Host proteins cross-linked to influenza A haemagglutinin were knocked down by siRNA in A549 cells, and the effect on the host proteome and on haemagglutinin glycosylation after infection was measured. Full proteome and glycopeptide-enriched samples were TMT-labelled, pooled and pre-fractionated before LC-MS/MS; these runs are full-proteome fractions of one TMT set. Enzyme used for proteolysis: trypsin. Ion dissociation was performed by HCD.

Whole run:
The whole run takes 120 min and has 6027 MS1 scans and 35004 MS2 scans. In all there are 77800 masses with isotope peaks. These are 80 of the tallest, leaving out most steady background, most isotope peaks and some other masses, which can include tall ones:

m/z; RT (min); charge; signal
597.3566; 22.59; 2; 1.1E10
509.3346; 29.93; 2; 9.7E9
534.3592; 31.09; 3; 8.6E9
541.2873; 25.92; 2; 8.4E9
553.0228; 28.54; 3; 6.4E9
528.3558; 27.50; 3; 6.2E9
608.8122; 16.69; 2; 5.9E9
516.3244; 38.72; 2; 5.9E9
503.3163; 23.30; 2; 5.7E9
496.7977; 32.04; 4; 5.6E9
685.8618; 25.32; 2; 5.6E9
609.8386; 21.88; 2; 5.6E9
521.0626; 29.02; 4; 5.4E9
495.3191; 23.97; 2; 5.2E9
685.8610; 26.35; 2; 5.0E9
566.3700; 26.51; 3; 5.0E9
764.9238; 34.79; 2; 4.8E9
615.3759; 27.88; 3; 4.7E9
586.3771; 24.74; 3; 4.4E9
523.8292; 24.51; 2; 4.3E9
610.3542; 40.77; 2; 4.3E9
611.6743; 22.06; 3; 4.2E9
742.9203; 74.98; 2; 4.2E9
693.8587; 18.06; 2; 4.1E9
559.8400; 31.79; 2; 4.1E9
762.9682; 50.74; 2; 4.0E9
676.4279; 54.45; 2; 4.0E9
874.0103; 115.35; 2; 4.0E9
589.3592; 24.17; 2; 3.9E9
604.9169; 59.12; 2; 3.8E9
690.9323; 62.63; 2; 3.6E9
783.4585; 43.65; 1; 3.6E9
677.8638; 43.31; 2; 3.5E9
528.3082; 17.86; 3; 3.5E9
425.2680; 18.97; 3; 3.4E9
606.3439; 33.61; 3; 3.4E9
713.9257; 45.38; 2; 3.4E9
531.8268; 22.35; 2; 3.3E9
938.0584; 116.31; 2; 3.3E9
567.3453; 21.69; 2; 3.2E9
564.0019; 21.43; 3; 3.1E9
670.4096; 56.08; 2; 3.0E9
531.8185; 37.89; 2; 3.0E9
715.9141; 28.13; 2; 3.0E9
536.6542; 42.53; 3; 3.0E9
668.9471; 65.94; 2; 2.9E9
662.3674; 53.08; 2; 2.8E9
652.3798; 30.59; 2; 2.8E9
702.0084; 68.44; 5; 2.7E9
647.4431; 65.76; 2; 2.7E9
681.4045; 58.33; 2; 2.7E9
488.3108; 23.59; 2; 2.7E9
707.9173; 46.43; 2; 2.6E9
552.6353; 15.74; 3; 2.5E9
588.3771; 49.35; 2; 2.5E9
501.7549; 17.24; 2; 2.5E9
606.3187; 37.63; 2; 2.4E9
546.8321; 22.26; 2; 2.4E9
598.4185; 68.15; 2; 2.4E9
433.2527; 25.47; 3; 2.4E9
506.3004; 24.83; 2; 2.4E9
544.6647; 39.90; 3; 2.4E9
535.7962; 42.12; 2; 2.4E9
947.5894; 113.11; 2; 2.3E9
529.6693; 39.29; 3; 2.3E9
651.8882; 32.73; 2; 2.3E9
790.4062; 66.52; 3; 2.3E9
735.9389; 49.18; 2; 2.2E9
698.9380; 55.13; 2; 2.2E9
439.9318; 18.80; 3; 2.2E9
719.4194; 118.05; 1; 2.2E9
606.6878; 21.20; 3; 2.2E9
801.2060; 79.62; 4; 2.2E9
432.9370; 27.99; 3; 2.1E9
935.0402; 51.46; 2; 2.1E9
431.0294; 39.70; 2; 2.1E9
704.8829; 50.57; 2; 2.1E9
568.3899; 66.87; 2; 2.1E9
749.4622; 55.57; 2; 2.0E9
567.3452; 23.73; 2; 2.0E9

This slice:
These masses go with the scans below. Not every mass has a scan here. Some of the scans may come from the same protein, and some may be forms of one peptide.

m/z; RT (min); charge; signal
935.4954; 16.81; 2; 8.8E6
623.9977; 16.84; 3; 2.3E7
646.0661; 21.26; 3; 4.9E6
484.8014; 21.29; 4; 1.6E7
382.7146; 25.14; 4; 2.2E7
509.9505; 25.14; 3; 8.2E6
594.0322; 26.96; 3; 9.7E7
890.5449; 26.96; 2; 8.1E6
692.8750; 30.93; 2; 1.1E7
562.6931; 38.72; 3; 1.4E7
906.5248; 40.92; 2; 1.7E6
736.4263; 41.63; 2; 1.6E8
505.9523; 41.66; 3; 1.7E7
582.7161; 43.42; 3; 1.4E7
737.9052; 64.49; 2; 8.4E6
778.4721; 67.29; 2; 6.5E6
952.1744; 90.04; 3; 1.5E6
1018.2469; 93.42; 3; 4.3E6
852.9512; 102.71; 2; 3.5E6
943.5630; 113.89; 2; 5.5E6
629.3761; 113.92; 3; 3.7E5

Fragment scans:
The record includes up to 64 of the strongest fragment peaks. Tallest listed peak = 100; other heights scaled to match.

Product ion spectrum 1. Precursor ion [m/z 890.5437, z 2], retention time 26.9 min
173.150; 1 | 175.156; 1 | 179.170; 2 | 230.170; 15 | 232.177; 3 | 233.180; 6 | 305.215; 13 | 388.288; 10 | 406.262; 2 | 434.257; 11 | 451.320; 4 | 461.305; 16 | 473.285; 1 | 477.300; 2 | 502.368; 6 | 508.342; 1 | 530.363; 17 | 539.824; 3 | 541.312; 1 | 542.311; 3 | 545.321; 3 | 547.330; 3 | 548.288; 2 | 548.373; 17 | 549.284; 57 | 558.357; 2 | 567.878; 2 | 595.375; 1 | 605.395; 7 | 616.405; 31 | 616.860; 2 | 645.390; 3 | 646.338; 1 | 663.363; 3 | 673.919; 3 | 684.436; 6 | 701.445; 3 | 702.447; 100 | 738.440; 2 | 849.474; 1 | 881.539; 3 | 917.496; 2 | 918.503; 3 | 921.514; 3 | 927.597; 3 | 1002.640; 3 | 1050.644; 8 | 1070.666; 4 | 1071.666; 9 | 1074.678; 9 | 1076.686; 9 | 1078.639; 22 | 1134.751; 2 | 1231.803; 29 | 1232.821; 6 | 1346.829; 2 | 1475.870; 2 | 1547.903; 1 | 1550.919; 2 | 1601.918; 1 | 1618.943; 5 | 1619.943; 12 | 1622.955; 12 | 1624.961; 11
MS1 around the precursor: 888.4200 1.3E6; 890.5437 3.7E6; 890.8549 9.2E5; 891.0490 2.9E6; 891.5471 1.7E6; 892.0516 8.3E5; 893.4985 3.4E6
Best hit: [+304.2071]-EDPK[+304.2071]PGPK[+304.2071], 99%
Protein: Protein PRRC2C (PRRC2C, Q9Y520)
Labelled peaks:
305.215	intact tag
406.262	a1
434.257	b1
451.320	y1
530.363	y2-H2O
539.824	b4 2+
548.373	y2
549.284	b2
567.878	y5 2+
605.395	y3
616.405	y6 2+
616.860	b6 2+
645.390	internal-DPK[+304.2071]
646.338	b3
673.919	y7 2+
684.436	y4-H2O
702.447	y4
881.539	precursor-H2O 2+
1050.644	a4
1078.639	b4
1134.751	y5
1231.803	y6
1346.829	y7

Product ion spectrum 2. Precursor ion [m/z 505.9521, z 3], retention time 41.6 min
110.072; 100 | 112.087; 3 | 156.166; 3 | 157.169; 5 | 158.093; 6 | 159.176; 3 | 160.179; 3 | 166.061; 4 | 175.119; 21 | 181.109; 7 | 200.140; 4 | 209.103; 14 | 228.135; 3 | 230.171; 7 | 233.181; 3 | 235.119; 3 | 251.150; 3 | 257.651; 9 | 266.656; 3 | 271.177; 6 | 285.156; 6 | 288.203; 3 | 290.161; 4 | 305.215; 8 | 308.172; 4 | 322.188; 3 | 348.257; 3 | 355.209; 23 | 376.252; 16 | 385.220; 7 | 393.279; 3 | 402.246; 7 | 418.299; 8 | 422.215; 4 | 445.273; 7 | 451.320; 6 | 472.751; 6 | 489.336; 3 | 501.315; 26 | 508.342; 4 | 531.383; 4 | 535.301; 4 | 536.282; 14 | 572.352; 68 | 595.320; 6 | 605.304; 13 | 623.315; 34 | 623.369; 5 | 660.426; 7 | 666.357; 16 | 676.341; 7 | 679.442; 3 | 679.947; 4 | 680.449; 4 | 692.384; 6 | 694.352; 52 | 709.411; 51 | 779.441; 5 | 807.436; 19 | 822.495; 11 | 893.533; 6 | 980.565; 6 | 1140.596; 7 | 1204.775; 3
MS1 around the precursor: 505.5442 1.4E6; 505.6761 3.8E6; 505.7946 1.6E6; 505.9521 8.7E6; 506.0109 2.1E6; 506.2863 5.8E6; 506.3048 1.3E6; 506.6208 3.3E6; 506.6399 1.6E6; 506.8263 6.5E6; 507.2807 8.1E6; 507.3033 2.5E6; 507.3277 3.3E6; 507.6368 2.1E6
Best hit: [+304.2071]-AC[+57.0215]SAIHAVNLR, 99%
Protein: Protein flightless-1 homolog (FLII, Q13045)
Labelled peaks:
110.072	imm(H)
112.087	imm(R-NH3)
158.093	y1-NH3
175.119	y1
181.109	internal-HA-CO
200.140	internal-NL-CO
209.103	internal-HA
228.135	internal-NL
251.150	internal-IH
271.177	y2-NH3
285.156	internal-AVN
288.203	y2
305.215	intact tag
308.172	internal-HAV
322.188	internal-AIH
348.257	a1
355.209	y6 2+
376.252	b1
385.220	y3-NH3
402.246	y3
422.215	internal-HAVN
472.751	b6 2+
501.315	y4
536.282	b2
572.352	y5
595.320	a3
605.304	b3-H2O
623.315	b3
666.357	a4
676.341	b4-H2O
692.384	y6-NH3
694.352	b4
709.411	y6
779.441	a5
807.436	b5
822.495	y7
893.533	y8
980.565	y9
1140.596	y10

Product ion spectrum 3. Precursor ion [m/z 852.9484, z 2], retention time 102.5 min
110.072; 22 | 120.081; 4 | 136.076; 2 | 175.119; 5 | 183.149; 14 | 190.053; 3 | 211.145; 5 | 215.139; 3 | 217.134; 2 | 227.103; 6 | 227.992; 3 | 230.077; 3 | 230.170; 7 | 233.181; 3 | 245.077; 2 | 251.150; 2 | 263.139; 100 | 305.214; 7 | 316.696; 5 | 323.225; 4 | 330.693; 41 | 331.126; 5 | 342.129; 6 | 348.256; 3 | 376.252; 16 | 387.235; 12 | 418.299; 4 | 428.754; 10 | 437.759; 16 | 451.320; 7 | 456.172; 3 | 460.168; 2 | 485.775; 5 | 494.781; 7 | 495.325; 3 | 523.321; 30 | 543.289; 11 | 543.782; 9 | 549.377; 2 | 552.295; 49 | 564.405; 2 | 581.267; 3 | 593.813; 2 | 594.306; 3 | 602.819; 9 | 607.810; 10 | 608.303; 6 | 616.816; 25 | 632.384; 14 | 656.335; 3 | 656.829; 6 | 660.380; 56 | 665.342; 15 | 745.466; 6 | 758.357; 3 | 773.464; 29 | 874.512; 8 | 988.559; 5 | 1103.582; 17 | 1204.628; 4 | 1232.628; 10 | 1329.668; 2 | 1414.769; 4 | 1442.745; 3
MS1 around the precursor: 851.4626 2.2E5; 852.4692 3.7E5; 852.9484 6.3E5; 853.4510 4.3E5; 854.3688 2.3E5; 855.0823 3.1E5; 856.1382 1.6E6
Best hit: [+304.2071]-AFHITNDEPIPF, 99%
Protein: Sterol-4-alpha-carboxylate 3-dehydrogenase, decarboxylating (NSDHL, Q15738)
Labelled peaks:
110.072	imm(H)
120.081	imm(F)
183.149	internal-PI-CO
211.145	internal-PI
215.139	internal-IT
227.103	internal-EP
230.077	internal-ND
245.077	internal-DE
251.150	internal-HI
263.139	y2
305.214	intact tag
331.126	internal-TND
342.129	internal-DEP
348.256	a1
376.252	b1
456.172	internal-NDEP
460.168	internal-TNDE
485.775	b6-H2O 2+
494.781	b6 2+
495.325	a2
523.321	b2
543.289	b7-H2O 2+
543.782	b7-NH3 2+
552.295	b7 2+
607.810	b8-H2O 2+
608.303	b8-NH3 2+
616.816	b8 2+
632.384	a3
656.335	b9-H2O 2+
656.829	b9-NH3 2+
660.380	b3
665.342	b9 2+
745.466	a4
773.464	b4
874.512	b5
988.559	b6
1103.582	b7
1204.628	a8
1232.628	b8
1329.668	b9

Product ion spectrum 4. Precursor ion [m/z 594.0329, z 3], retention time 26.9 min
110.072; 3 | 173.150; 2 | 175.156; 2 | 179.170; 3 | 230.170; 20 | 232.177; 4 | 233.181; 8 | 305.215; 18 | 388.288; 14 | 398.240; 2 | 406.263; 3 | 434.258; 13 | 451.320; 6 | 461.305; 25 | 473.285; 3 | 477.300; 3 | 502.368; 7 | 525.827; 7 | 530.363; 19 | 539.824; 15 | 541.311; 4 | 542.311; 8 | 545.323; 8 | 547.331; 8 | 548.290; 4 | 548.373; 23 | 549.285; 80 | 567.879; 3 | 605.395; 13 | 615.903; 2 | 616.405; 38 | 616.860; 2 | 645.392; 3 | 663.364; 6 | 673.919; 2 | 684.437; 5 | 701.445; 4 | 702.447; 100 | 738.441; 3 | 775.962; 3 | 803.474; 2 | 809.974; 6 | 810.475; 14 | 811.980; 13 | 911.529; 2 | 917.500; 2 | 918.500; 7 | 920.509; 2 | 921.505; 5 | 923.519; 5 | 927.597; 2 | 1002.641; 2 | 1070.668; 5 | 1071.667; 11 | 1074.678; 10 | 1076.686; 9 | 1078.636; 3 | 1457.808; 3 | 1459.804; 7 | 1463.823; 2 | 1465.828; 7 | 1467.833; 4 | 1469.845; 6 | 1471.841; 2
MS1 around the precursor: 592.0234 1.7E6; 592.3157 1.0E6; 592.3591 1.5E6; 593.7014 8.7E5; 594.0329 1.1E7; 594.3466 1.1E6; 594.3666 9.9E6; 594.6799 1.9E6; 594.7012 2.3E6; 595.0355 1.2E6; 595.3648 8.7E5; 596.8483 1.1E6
Same neutral mass as scan 1, in a different charge state and at about the same time. The peaks in common include that scan's b6 2+, y1, y2, y3, y4, y5 2+, y6 2+ and y7 2+.
Best hit: [+304.2071]-EDPK[+304.2071]PGPK[+304.2071], 99%
Protein: Protein PRRC2C (PRRC2C, Q9Y520)
Labelled peaks:
305.215	intact tag
406.263	a1
434.258	b1
451.320	y1
530.363	y2-H2O
539.824	b4 2+
548.373	y2
549.285	b2
567.879	y5 2+
605.395	y3
616.405	y6 2+
616.860	b6 2+
645.392	internal-DPK[+304.2071]
673.919	y7 2+
684.437	y4-H2O
702.447	y4
1078.636	b4

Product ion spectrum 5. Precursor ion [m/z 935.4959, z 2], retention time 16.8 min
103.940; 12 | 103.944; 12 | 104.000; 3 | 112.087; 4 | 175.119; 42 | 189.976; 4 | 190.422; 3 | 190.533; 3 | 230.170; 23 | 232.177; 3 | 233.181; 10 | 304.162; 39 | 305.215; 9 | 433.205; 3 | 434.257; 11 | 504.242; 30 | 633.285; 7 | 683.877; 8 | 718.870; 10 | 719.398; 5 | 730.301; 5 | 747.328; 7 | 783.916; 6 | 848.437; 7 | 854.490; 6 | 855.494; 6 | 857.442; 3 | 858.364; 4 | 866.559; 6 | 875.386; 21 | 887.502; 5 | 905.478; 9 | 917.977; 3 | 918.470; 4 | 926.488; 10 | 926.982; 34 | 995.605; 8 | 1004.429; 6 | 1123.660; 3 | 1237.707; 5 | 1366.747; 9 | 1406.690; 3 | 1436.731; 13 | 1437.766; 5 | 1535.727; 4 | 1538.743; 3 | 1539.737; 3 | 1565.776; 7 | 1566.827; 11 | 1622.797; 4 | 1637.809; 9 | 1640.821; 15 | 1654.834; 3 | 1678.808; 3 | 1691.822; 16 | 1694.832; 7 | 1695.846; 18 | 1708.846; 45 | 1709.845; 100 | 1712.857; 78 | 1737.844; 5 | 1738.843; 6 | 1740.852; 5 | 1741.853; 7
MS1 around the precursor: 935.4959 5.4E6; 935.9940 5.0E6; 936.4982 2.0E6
Best hit: [+304.2071]-EK[+304.2071]EQNEAEER, 99%
Protein: Zinc finger protein 638 (ZNF638, Q14966)
Labelled peaks:
112.087	imm(R-NH3)
175.119	y1
304.162	y2
305.215	intact tag
433.205	y3
434.257	b1
504.242	y4
633.285	y5
683.877	b6 2+
718.870	y9 2+
719.398	b7 2+
730.301	y6-NH3
747.328	y6
783.916	b8 2+
848.437	b9 2+
858.364	y7-NH3
866.559	b2
875.386	y7
926.488	precursor-H2O 2+
926.982	precursor-NH3 2+
995.605	b3
1004.429	y8
1123.660	b4
1237.707	b5
1366.747	b6
1436.731	y9
1566.827	b8

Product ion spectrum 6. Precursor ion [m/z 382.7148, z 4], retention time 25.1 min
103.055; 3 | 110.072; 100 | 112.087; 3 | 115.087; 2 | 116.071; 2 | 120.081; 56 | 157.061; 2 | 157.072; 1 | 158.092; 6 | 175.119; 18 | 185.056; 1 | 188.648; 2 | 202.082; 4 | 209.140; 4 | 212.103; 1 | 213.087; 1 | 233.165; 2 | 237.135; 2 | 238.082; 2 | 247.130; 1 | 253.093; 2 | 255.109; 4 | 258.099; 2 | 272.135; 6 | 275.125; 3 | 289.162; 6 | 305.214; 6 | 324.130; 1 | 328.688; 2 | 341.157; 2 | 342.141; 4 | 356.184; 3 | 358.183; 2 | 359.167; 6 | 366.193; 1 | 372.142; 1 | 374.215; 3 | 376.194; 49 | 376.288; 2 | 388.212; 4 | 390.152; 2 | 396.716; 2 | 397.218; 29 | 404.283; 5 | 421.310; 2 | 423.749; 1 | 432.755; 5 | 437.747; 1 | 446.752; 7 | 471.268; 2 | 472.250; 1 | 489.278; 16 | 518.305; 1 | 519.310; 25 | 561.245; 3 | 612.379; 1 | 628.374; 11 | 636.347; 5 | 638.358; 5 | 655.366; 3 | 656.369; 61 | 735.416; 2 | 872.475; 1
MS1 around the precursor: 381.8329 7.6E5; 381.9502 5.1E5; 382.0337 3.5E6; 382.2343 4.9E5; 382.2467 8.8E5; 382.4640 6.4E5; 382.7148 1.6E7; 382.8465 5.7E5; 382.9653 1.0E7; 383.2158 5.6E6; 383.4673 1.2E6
Best hit: [+304.2071]-VDHHVFISNR, 99%
Protein: Zinc finger protein 638 (ZNF638, Q14966)
Labelled peaks:
110.072	imm(H)
112.087	imm(R-NH3)
120.081	imm(F)
158.092	y1-NH3
175.119	y1
202.082	internal-SN
209.140	internal-HV-CO
237.135	internal-HV
247.130	internal-HH-CO
253.093	internal-DH
272.135	y2-NH3
275.125	internal-HH
289.162	y2
305.214	intact tag
328.688	b3 2+
358.183	y3-H2O
359.167	y3-NH3
376.194	y3
376.288	a1
388.212	b4-H2O 2+
390.152	internal-DHH
397.218	b4 2+
404.283	b1
437.747	b5-H2O 2+
446.752	b5 2+
471.268	y4-H2O
472.250	y4-NH3
489.278	y4
519.310	b2
628.374	a3
636.347	y5
638.358	b3-H2O
656.369	b3
735.416	y6
872.475	y7

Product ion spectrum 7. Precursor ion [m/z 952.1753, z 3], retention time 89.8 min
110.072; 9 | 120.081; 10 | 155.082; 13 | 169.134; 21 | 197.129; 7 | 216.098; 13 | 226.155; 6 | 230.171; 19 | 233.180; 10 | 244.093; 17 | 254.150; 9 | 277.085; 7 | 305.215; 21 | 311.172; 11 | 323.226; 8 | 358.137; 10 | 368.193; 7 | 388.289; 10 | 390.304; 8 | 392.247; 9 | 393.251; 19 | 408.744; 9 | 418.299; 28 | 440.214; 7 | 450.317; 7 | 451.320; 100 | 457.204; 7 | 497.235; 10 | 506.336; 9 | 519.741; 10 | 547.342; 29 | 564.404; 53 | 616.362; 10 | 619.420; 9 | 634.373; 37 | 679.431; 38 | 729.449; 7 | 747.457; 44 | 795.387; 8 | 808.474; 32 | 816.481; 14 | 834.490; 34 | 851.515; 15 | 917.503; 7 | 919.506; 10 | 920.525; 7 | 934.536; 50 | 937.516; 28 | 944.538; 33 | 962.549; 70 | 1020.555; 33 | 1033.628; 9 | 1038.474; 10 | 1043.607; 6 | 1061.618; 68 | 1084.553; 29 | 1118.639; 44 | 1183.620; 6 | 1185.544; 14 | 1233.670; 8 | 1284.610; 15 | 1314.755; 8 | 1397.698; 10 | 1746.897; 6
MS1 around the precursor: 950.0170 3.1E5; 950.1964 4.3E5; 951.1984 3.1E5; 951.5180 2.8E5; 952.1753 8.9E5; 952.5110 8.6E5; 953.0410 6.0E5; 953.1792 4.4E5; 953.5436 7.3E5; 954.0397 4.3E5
Best hit: [+304.2071]-LESLSQVGPVNENVM[+15.9949]EEDLK[+304.2071], 99%
Protein: Zinc finger protein 638 (ZNF638, Q14966)
Labelled peaks:
155.082	internal-GP
169.134	internal-PV-CO
197.129	internal-PV
216.098	internal-SQ
244.093	internal-NE
254.150	internal-VGP
277.085	internal-M[+15.9949]E
305.215	intact tag
311.172	internal-PVN
358.137	internal-NEN
368.193	internal-GPVN
390.304	a1
418.299	b1
440.214	internal-PVNE
451.320	y1
457.204	internal-VNEN
547.342	b2
564.404	y2
616.362	b3-H2O
634.373	b3
679.431	y3
729.449	b4-H2O
747.457	b4
808.474	y4
816.481	b5-H2O
834.490	b5
919.506	y5-H2O
937.516	y5
944.538	b6-H2O
962.549	b6
1020.555	y6-CH4SO
1033.628	a7
1043.607	b7-H2O
1061.618	b7
1084.553	y6
1118.639	b8
1183.620	y7
1233.670	y8-CH4SO
1314.755	b10

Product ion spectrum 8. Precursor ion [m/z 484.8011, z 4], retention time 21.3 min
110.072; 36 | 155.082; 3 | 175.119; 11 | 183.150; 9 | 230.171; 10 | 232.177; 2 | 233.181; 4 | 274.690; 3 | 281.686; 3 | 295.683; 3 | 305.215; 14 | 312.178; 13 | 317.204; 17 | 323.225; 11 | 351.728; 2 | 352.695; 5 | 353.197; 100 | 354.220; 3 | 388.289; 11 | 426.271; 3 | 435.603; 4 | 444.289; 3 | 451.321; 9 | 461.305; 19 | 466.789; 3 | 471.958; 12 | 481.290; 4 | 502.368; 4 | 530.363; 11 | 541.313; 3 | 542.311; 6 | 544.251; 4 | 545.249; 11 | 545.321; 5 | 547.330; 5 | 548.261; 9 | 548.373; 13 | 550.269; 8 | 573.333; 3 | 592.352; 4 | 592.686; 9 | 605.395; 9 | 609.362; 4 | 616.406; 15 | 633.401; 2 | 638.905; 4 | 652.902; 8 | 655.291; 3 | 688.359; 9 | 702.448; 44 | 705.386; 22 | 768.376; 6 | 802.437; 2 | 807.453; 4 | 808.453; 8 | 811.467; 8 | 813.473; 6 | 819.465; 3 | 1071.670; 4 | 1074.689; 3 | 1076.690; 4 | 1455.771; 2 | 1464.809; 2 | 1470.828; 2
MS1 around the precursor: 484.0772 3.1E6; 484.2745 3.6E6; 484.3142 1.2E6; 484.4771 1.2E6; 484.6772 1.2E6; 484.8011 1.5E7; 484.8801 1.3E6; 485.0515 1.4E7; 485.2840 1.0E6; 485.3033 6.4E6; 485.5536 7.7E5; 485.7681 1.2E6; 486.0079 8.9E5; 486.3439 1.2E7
Compared with scan 4, the neutral mass is about 156.10 Da heavier. Recurring here: that scan's y1, y2, y3, y4 and y6 2+. Moved by the same mass: scan 4's b2 to 705.386 (b3 here).
Best hit: [+304.2071]-REDPK[+304.2071]PGPK[+304.2071], 99%
Protein: Protein PRRC2C (PRRC2C, Q9Y520)
Labelled peaks:
155.082	internal-PG
274.690	y2 2+
295.683	b2 2+
305.215	intact tag
351.728	y4 2+
353.197	b3 2+
451.321	y1
530.363	y2-H2O
548.373	y2
573.333	b2-NH3
605.395	y3
609.362	b5-NH3 2+
616.406	y6 2+
688.359	b3-NH3
702.448	y4
705.386	b3
802.437	b4

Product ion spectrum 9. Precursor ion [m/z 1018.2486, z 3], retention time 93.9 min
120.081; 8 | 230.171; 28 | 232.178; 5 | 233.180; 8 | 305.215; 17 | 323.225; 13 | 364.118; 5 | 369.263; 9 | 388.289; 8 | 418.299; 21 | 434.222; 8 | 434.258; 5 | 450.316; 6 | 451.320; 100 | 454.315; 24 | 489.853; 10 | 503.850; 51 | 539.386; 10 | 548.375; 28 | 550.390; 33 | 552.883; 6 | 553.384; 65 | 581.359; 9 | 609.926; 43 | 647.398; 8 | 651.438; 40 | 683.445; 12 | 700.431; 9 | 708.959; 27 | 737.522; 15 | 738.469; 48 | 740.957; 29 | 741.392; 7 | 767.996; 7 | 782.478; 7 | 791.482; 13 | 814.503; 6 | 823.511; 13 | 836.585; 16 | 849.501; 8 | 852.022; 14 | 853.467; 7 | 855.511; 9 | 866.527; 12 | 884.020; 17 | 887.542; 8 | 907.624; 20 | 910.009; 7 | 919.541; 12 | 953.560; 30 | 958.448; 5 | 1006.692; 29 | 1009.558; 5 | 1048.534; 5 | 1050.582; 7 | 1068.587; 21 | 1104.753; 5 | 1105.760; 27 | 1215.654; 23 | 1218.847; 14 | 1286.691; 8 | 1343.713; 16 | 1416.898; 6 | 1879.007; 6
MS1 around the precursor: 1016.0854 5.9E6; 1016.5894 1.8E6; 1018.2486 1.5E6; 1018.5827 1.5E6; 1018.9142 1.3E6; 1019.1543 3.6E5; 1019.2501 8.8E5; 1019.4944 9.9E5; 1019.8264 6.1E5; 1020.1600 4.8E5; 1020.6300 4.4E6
Best hit: [+304.2071]-K[+304.2071]VAVVLM[+15.9949]DTQGAFDSQSTVK[+304.2071], 99%
Protein: Atlastin-3 (ATL3, Q6DD88)
Labelled peaks:
120.081	imm(F)
305.215	intact tag
364.118	internal-M[+15.9949]DT
369.263	b1 2+
451.320	y1
454.315	b3 2+
503.850	b4 2+
550.390	y2
553.384	b5 2+
609.926	b6 2+
651.438	y3
683.445	b7 2+
737.522	b1
738.469	y4
740.957	b8 2+
782.478	b9-H2O 2+
791.482	b9 2+
836.585	b2
849.501	y5-NH3
855.511	b10 2+
866.527	y5
884.020	b11 2+
907.624	b3
919.541	b12 2+
953.560	y6
1006.692	b4
1050.582	b14 2+
1068.587	y7
1105.760	b5
1215.654	y8
1218.847	b6
1286.691	y9
1343.713	y10

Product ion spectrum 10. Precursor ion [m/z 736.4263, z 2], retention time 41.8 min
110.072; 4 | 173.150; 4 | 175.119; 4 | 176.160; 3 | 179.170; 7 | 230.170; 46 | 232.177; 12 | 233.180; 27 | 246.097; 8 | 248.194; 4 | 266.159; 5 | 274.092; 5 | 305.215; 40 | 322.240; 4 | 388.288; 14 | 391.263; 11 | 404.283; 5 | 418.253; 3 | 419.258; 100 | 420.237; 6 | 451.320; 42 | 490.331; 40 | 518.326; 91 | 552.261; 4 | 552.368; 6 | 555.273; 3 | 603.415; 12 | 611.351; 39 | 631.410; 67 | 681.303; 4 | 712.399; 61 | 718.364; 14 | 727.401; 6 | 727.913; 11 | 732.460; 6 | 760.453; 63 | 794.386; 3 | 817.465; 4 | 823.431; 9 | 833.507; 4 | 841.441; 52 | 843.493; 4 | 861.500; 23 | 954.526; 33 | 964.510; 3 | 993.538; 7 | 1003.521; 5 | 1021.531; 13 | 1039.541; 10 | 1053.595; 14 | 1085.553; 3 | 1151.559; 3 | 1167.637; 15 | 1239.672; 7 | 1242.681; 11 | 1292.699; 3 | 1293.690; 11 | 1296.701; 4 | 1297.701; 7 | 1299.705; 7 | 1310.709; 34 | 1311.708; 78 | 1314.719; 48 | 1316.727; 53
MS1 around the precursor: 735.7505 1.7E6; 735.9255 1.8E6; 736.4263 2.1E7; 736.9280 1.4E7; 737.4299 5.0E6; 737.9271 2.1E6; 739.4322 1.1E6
Best hit: [+304.2071]-NVIETC[+57.0215]K[+304.2071], 99%
Protein: Sterol-4-alpha-carboxylate 3-dehydrogenase, decarboxylating (NSDHL, Q15738)
Labelled peaks:
305.215	intact tag
391.263	a1
419.258	b1
451.320	y1
490.331	a2
518.326	b2
603.415	a3
611.351	y2
631.410	b3
712.399	y3
727.913	precursor-NH3 2+
732.460	a4
760.453	b4
823.431	y4-H2O
833.507	a5
841.441	y4
843.493	b5-H2O
861.500	b5
954.526	y5
993.538	a6
1003.521	b6-H2O
1021.531	b6
1053.595	y6

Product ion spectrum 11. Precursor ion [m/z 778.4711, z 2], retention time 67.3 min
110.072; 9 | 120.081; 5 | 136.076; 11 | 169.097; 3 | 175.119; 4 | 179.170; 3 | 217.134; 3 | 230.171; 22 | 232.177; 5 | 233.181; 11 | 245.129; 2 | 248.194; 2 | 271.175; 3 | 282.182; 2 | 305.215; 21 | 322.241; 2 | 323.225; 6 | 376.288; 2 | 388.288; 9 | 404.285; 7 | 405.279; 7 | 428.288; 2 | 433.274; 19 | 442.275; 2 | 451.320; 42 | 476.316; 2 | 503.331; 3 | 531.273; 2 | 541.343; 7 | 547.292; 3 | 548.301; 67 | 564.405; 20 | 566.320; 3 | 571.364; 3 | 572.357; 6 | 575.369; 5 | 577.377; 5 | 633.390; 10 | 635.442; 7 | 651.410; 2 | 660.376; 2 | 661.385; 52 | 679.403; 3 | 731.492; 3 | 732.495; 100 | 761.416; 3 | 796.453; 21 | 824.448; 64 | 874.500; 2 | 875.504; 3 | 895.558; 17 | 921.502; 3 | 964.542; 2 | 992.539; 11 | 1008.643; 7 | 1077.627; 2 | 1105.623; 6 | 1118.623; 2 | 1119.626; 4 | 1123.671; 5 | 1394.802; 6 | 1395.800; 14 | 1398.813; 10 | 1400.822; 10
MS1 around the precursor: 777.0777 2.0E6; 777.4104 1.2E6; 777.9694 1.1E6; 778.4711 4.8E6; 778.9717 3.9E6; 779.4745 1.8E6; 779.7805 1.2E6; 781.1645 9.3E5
Best hit: [+304.2071]-QDLYPALK[+304.2071], 99%
Protein: Sterol-4-alpha-carboxylate 3-dehydrogenase, decarboxylating (NSDHL, Q15738)
Labelled peaks:
136.076	imm(Y)
169.097	internal-PA
282.182	internal-PAL
305.215	intact tag
405.279	a1
433.274	b1
451.320	y1
531.273	b2-NH3
548.301	b2
564.405	y2
633.390	a3
635.442	y3
661.385	b3
732.495	y4
796.453	a4
824.448	b4
895.558	y5
921.502	b5
964.542	a6
992.539	b6
1008.643	y6
1077.627	a7
1105.623	b7
1123.671	y7

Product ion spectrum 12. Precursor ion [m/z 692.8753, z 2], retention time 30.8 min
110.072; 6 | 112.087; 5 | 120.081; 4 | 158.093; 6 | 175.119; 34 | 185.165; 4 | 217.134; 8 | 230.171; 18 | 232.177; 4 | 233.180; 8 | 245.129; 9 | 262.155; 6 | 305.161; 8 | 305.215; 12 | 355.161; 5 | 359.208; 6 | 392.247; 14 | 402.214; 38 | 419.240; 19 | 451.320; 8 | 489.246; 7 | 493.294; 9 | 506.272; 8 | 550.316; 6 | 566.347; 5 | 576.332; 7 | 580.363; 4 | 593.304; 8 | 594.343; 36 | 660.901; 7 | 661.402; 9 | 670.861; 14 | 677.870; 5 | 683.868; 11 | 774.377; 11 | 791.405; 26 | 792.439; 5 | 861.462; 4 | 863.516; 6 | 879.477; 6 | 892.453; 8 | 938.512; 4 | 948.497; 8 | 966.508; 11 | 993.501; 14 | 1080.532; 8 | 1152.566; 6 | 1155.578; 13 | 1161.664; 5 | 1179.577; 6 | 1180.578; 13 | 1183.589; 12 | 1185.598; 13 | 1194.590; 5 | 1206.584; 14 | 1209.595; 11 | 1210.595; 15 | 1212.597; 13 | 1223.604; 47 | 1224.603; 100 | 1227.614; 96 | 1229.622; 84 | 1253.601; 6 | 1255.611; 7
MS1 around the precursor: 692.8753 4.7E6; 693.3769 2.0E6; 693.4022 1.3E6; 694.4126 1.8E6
Best hit: [+304.2071]-STTPTSSPFR, 99%
Protein: Protein PRRC2C (PRRC2C, Q9Y520)
Labelled peaks:
112.087	imm(R-NH3)
120.081	imm(F)
158.093	y1-NH3
175.119	y1
305.161	y2-NH3
305.215	intact tag
392.247	b1
402.214	y3-NH3
419.240	y3
489.246	y4-NH3
493.294	b2
506.272	y4
566.347	a3
576.332	b3-H2O
593.304	y5
594.343	b3
683.868	precursor-H2O 2+
774.377	y7-NH3
791.405	y7
792.439	b5
861.462	b6-H2O
879.477	b6
892.453	y8
938.512	a7
948.497	b7-H2O
966.508	b7
993.501	y9

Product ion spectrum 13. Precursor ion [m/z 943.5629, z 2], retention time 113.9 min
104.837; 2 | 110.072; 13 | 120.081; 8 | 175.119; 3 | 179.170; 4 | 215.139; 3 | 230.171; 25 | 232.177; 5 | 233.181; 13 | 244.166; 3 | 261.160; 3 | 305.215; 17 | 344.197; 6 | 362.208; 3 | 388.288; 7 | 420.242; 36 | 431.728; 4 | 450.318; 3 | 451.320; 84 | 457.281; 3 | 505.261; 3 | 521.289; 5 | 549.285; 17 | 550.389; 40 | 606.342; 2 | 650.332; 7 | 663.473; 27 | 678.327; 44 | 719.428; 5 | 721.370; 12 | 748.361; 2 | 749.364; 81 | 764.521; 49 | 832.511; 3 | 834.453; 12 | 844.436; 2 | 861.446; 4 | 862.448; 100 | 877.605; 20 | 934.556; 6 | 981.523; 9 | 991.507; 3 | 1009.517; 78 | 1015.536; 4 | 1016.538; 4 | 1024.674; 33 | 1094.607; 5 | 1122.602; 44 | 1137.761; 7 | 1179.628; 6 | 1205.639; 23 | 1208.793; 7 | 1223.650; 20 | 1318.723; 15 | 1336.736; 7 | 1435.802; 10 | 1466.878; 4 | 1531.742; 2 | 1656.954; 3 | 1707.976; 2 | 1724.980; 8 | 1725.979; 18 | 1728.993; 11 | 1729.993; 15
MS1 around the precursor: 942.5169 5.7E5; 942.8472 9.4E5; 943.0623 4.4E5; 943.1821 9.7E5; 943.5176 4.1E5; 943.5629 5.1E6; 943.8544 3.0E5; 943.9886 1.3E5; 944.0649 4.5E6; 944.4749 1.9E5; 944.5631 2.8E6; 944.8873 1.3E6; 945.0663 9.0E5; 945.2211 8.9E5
Best hit: [+304.2071]-DEEAIFITLVK[+304.2071], 99%
Protein: Zinc finger protein 638 (ZNF638, Q14966)
Labelled peaks:
120.081	imm(F)
215.139	internal-IT
261.160	internal-IF
305.215	intact tag
344.197	internal-FIT-H2O
362.208	internal-FIT
420.242	b1
451.320	y1
521.289	a2
549.285	b2
550.389	y2
650.332	a3
663.473	y3
678.327	b3
721.370	a4
749.364	b4
764.521	y4
834.453	a5
844.436	b5-H2O
862.448	b5
877.605	y5
934.556	precursor-H2O 2+
981.523	a6
991.507	b6-H2O
1009.517	b6
1024.674	y6
1094.607	a7
1122.602	b7
1137.761	y7
1205.639	b8-H2O
1208.793	y8
1223.650	b8
1318.723	b9-H2O
1336.736	b9
1435.802	b10
1466.878	y10

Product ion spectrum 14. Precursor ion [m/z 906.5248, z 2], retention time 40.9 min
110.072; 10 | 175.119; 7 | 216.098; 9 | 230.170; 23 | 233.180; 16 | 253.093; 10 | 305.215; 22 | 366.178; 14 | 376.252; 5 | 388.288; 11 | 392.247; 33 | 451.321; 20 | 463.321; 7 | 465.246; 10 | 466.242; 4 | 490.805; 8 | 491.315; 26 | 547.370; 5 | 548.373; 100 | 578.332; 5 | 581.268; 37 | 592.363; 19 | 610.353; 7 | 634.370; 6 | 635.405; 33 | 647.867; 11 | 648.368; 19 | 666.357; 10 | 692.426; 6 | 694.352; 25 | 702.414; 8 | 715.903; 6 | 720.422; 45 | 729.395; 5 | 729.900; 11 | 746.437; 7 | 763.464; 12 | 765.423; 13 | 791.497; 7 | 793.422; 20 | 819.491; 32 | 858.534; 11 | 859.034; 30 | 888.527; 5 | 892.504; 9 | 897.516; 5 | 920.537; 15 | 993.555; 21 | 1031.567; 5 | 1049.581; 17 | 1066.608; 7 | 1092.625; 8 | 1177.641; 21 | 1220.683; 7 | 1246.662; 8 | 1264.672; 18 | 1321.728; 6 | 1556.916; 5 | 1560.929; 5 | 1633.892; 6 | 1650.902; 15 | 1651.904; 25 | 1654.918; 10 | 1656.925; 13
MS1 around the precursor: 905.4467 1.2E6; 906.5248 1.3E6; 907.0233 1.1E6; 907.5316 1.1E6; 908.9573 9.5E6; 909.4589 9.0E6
Best hit: [+304.2071]-SVTQVTEQSPK[+304.2071], 99%
Protein: Zinc finger protein 638 (ZNF638, Q14966)
Labelled peaks:
216.098	internal-QS
305.215	intact tag
392.247	b1
451.321	y1
463.321	a2
491.315	b2
548.373	y2
592.363	b3
635.405	y3
692.426	a4
702.414	b4-H2O
720.422	b4
746.437	y4-NH3
763.464	y4
791.497	a5
819.491	b5
892.504	y5
897.516	precursor-H2O 2+
920.537	b6
993.555	y6
1031.567	b7-H2O
1049.581	b7
1092.625	y7
1177.641	b8
1220.683	y8
1246.662	b9-H2O
1264.672	b9
1321.728	y9

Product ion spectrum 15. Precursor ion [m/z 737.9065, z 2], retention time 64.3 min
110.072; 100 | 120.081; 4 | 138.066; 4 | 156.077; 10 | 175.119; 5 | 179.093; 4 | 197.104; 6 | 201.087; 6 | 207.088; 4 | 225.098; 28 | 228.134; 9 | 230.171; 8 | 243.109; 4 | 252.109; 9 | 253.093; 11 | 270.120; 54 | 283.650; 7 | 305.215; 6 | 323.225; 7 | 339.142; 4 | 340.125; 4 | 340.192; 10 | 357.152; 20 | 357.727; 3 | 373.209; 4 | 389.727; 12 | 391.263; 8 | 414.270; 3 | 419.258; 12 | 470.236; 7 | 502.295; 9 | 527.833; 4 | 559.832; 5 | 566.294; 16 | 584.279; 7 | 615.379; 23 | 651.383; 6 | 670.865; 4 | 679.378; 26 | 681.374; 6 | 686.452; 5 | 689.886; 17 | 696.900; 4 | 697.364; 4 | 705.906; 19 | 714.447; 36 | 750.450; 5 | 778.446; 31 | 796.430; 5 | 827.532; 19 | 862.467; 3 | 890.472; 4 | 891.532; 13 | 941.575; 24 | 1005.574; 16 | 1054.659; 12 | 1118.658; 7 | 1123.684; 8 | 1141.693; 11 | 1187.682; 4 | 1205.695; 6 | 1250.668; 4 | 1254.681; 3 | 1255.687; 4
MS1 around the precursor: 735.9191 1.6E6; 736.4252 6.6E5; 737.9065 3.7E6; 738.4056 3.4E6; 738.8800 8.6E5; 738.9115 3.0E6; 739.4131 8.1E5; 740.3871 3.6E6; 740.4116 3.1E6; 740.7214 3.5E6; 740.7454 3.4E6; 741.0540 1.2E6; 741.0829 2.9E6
Best hit: [+304.2071]-NM[+15.9949]LVLNLSHN, 99%
Protein: Protein flightless-1 homolog (FLII, Q13045)
Labelled peaks:
110.072	imm(H)
197.104	internal-SH-CO
207.088	internal-SH-H2O
225.098	internal-SH
228.134	internal-LN
252.109	y2-H2O
253.093	y2-NH3
270.120	y2
305.215	intact tag
339.142	y3-H2O
340.125	y3-NH3
357.152	y3
391.263	a1
419.258	b1
470.236	y4
502.295	b2-CH4SO
566.294	b2
584.279	y5
615.379	b3-CH4SO
651.383	a3
679.378	b3
697.364	y6
705.906	precursor-CH4SO 2+
714.447	b4-CH4SO
750.450	a4
778.446	b4
796.430	y7
827.532	b5-CH4SO
891.532	b5
941.575	b6-CH4SO
1005.574	b6
1054.659	b7-CH4SO
1118.658	b7
1141.693	b8-CH4SO
1187.682	b8-H2O
1205.695	b8

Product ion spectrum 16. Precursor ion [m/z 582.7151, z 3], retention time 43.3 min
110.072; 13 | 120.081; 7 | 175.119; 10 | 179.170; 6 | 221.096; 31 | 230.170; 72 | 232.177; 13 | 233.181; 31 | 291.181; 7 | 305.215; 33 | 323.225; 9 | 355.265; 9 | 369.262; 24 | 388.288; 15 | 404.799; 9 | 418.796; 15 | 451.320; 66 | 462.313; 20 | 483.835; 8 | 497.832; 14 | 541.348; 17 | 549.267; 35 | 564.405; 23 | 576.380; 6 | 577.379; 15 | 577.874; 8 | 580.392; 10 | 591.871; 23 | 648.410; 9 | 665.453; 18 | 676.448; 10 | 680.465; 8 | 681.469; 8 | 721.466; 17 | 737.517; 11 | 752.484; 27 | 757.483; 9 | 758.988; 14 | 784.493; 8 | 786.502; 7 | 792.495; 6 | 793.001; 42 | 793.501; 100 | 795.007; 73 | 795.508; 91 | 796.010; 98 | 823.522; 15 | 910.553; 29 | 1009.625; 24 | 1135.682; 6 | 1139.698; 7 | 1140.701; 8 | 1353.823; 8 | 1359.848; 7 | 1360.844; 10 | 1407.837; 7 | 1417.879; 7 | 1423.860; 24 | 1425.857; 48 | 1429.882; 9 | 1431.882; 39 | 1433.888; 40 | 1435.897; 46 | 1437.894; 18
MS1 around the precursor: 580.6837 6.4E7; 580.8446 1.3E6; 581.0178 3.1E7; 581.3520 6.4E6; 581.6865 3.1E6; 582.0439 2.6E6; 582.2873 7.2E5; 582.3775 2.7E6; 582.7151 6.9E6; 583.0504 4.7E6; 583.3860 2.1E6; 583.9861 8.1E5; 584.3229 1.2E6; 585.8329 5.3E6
Best hit: [+304.2071]-K[+304.2071]VSASTLK[+304.2071], 99%
Protein: Zinc finger protein 638 (ZNF638, Q14966)
Labelled peaks:
305.215	intact tag
369.262	b1 2+
418.796	b2 2+
451.320	y1
462.313	b3 2+
497.832	b4 2+
541.348	b5 2+
564.405	y2
591.871	b6 2+
648.410	b7 2+
665.453	y3
737.517	b1
752.484	y4
823.522	y5
910.553	y6
1009.625	y7

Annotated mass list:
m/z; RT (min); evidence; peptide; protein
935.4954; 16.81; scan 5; [+304.2071]-EK[+304.2071]EQNEAEER; ZNF638
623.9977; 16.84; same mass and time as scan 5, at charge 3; [+304.2071]-EK[+304.2071]EQNEAEER; ZNF638
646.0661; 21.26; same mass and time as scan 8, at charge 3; [+304.2071]-REDPK[+304.2071]PGPK[+304.2071]; PRRC2C
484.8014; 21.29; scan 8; [+304.2071]-REDPK[+304.2071]PGPK[+304.2071]; PRRC2C
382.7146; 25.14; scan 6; [+304.2071]-VDHHVFISNR; ZNF638
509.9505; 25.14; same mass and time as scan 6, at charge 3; [+304.2071]-VDHHVFISNR; ZNF638
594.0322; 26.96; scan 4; [+304.2071]-EDPK[+304.2071]PGPK[+304.2071]; PRRC2C
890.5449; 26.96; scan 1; [+304.2071]-EDPK[+304.2071]PGPK[+304.2071]; PRRC2C
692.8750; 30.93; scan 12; [+304.2071]-STTPTSSPFR; PRRC2C
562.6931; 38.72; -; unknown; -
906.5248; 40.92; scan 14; [+304.2071]-SVTQVTEQSPK[+304.2071]; ZNF638
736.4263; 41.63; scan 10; [+304.2071]-NVIETC[+57.0215]K[+304.2071]; NSDHL
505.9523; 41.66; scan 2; [+304.2071]-AC[+57.0215]SAIHAVNLR; FLII
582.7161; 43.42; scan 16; [+304.2071]-K[+304.2071]VSASTLK[+304.2071]; ZNF638
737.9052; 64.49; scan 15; [+304.2071]-NM[+15.9949]LVLNLSHN; FLII
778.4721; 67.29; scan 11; [+304.2071]-QDLYPALK[+304.2071]; NSDHL
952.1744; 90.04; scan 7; [+304.2071]-LESLSQVGPVNENVM[+15.9949]EEDLK[+304.2071]; ZNF638
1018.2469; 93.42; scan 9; [+304.2071]-K[+304.2071]VAVVLM[+15.9949]DTQGAFDSQSTVK[+304.2071]; ATL3
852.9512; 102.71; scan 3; [+304.2071]-AFHITNDEPIPF; NSDHL
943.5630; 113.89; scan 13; [+304.2071]-DEEAIFITLVK[+304.2071]; ZNF638
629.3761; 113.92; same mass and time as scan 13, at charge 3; [+304.2071]-DEEAIFITLVK[+304.2071]; ZNF638

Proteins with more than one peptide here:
- Scans 1, 4, 8 and 12: 3 peptides of Protein PRRC2C (PRRC2C, Q9Y520). These scans cover residues 1629-1637 and 2680-2689 of its 2896 residues.
- Scans 2 and 15: 2 peptides of Protein flightless-1 homolog (FLII, Q13045). These scans cover residues 128-137 and 559-569 of its 1269 residues.
- Scans 3, 10 and 11: 3 peptides of Sterol-4-alpha-carboxylate 3-dehydrogenase, decarboxylating (NSDHL, Q15738). These scans cover residues 89-96, 127-133 and 264-275 of its 373 residues.
- Scans 5, 6, 7, 13, 14 and 16: 6 peptides of Zinc finger protein 638 (ZNF638, Q14966). These scans cover residues 120-130, 768-775, 985-995, 1034-1043, 1821-1840 and 1966-1975 of its 1978 residues.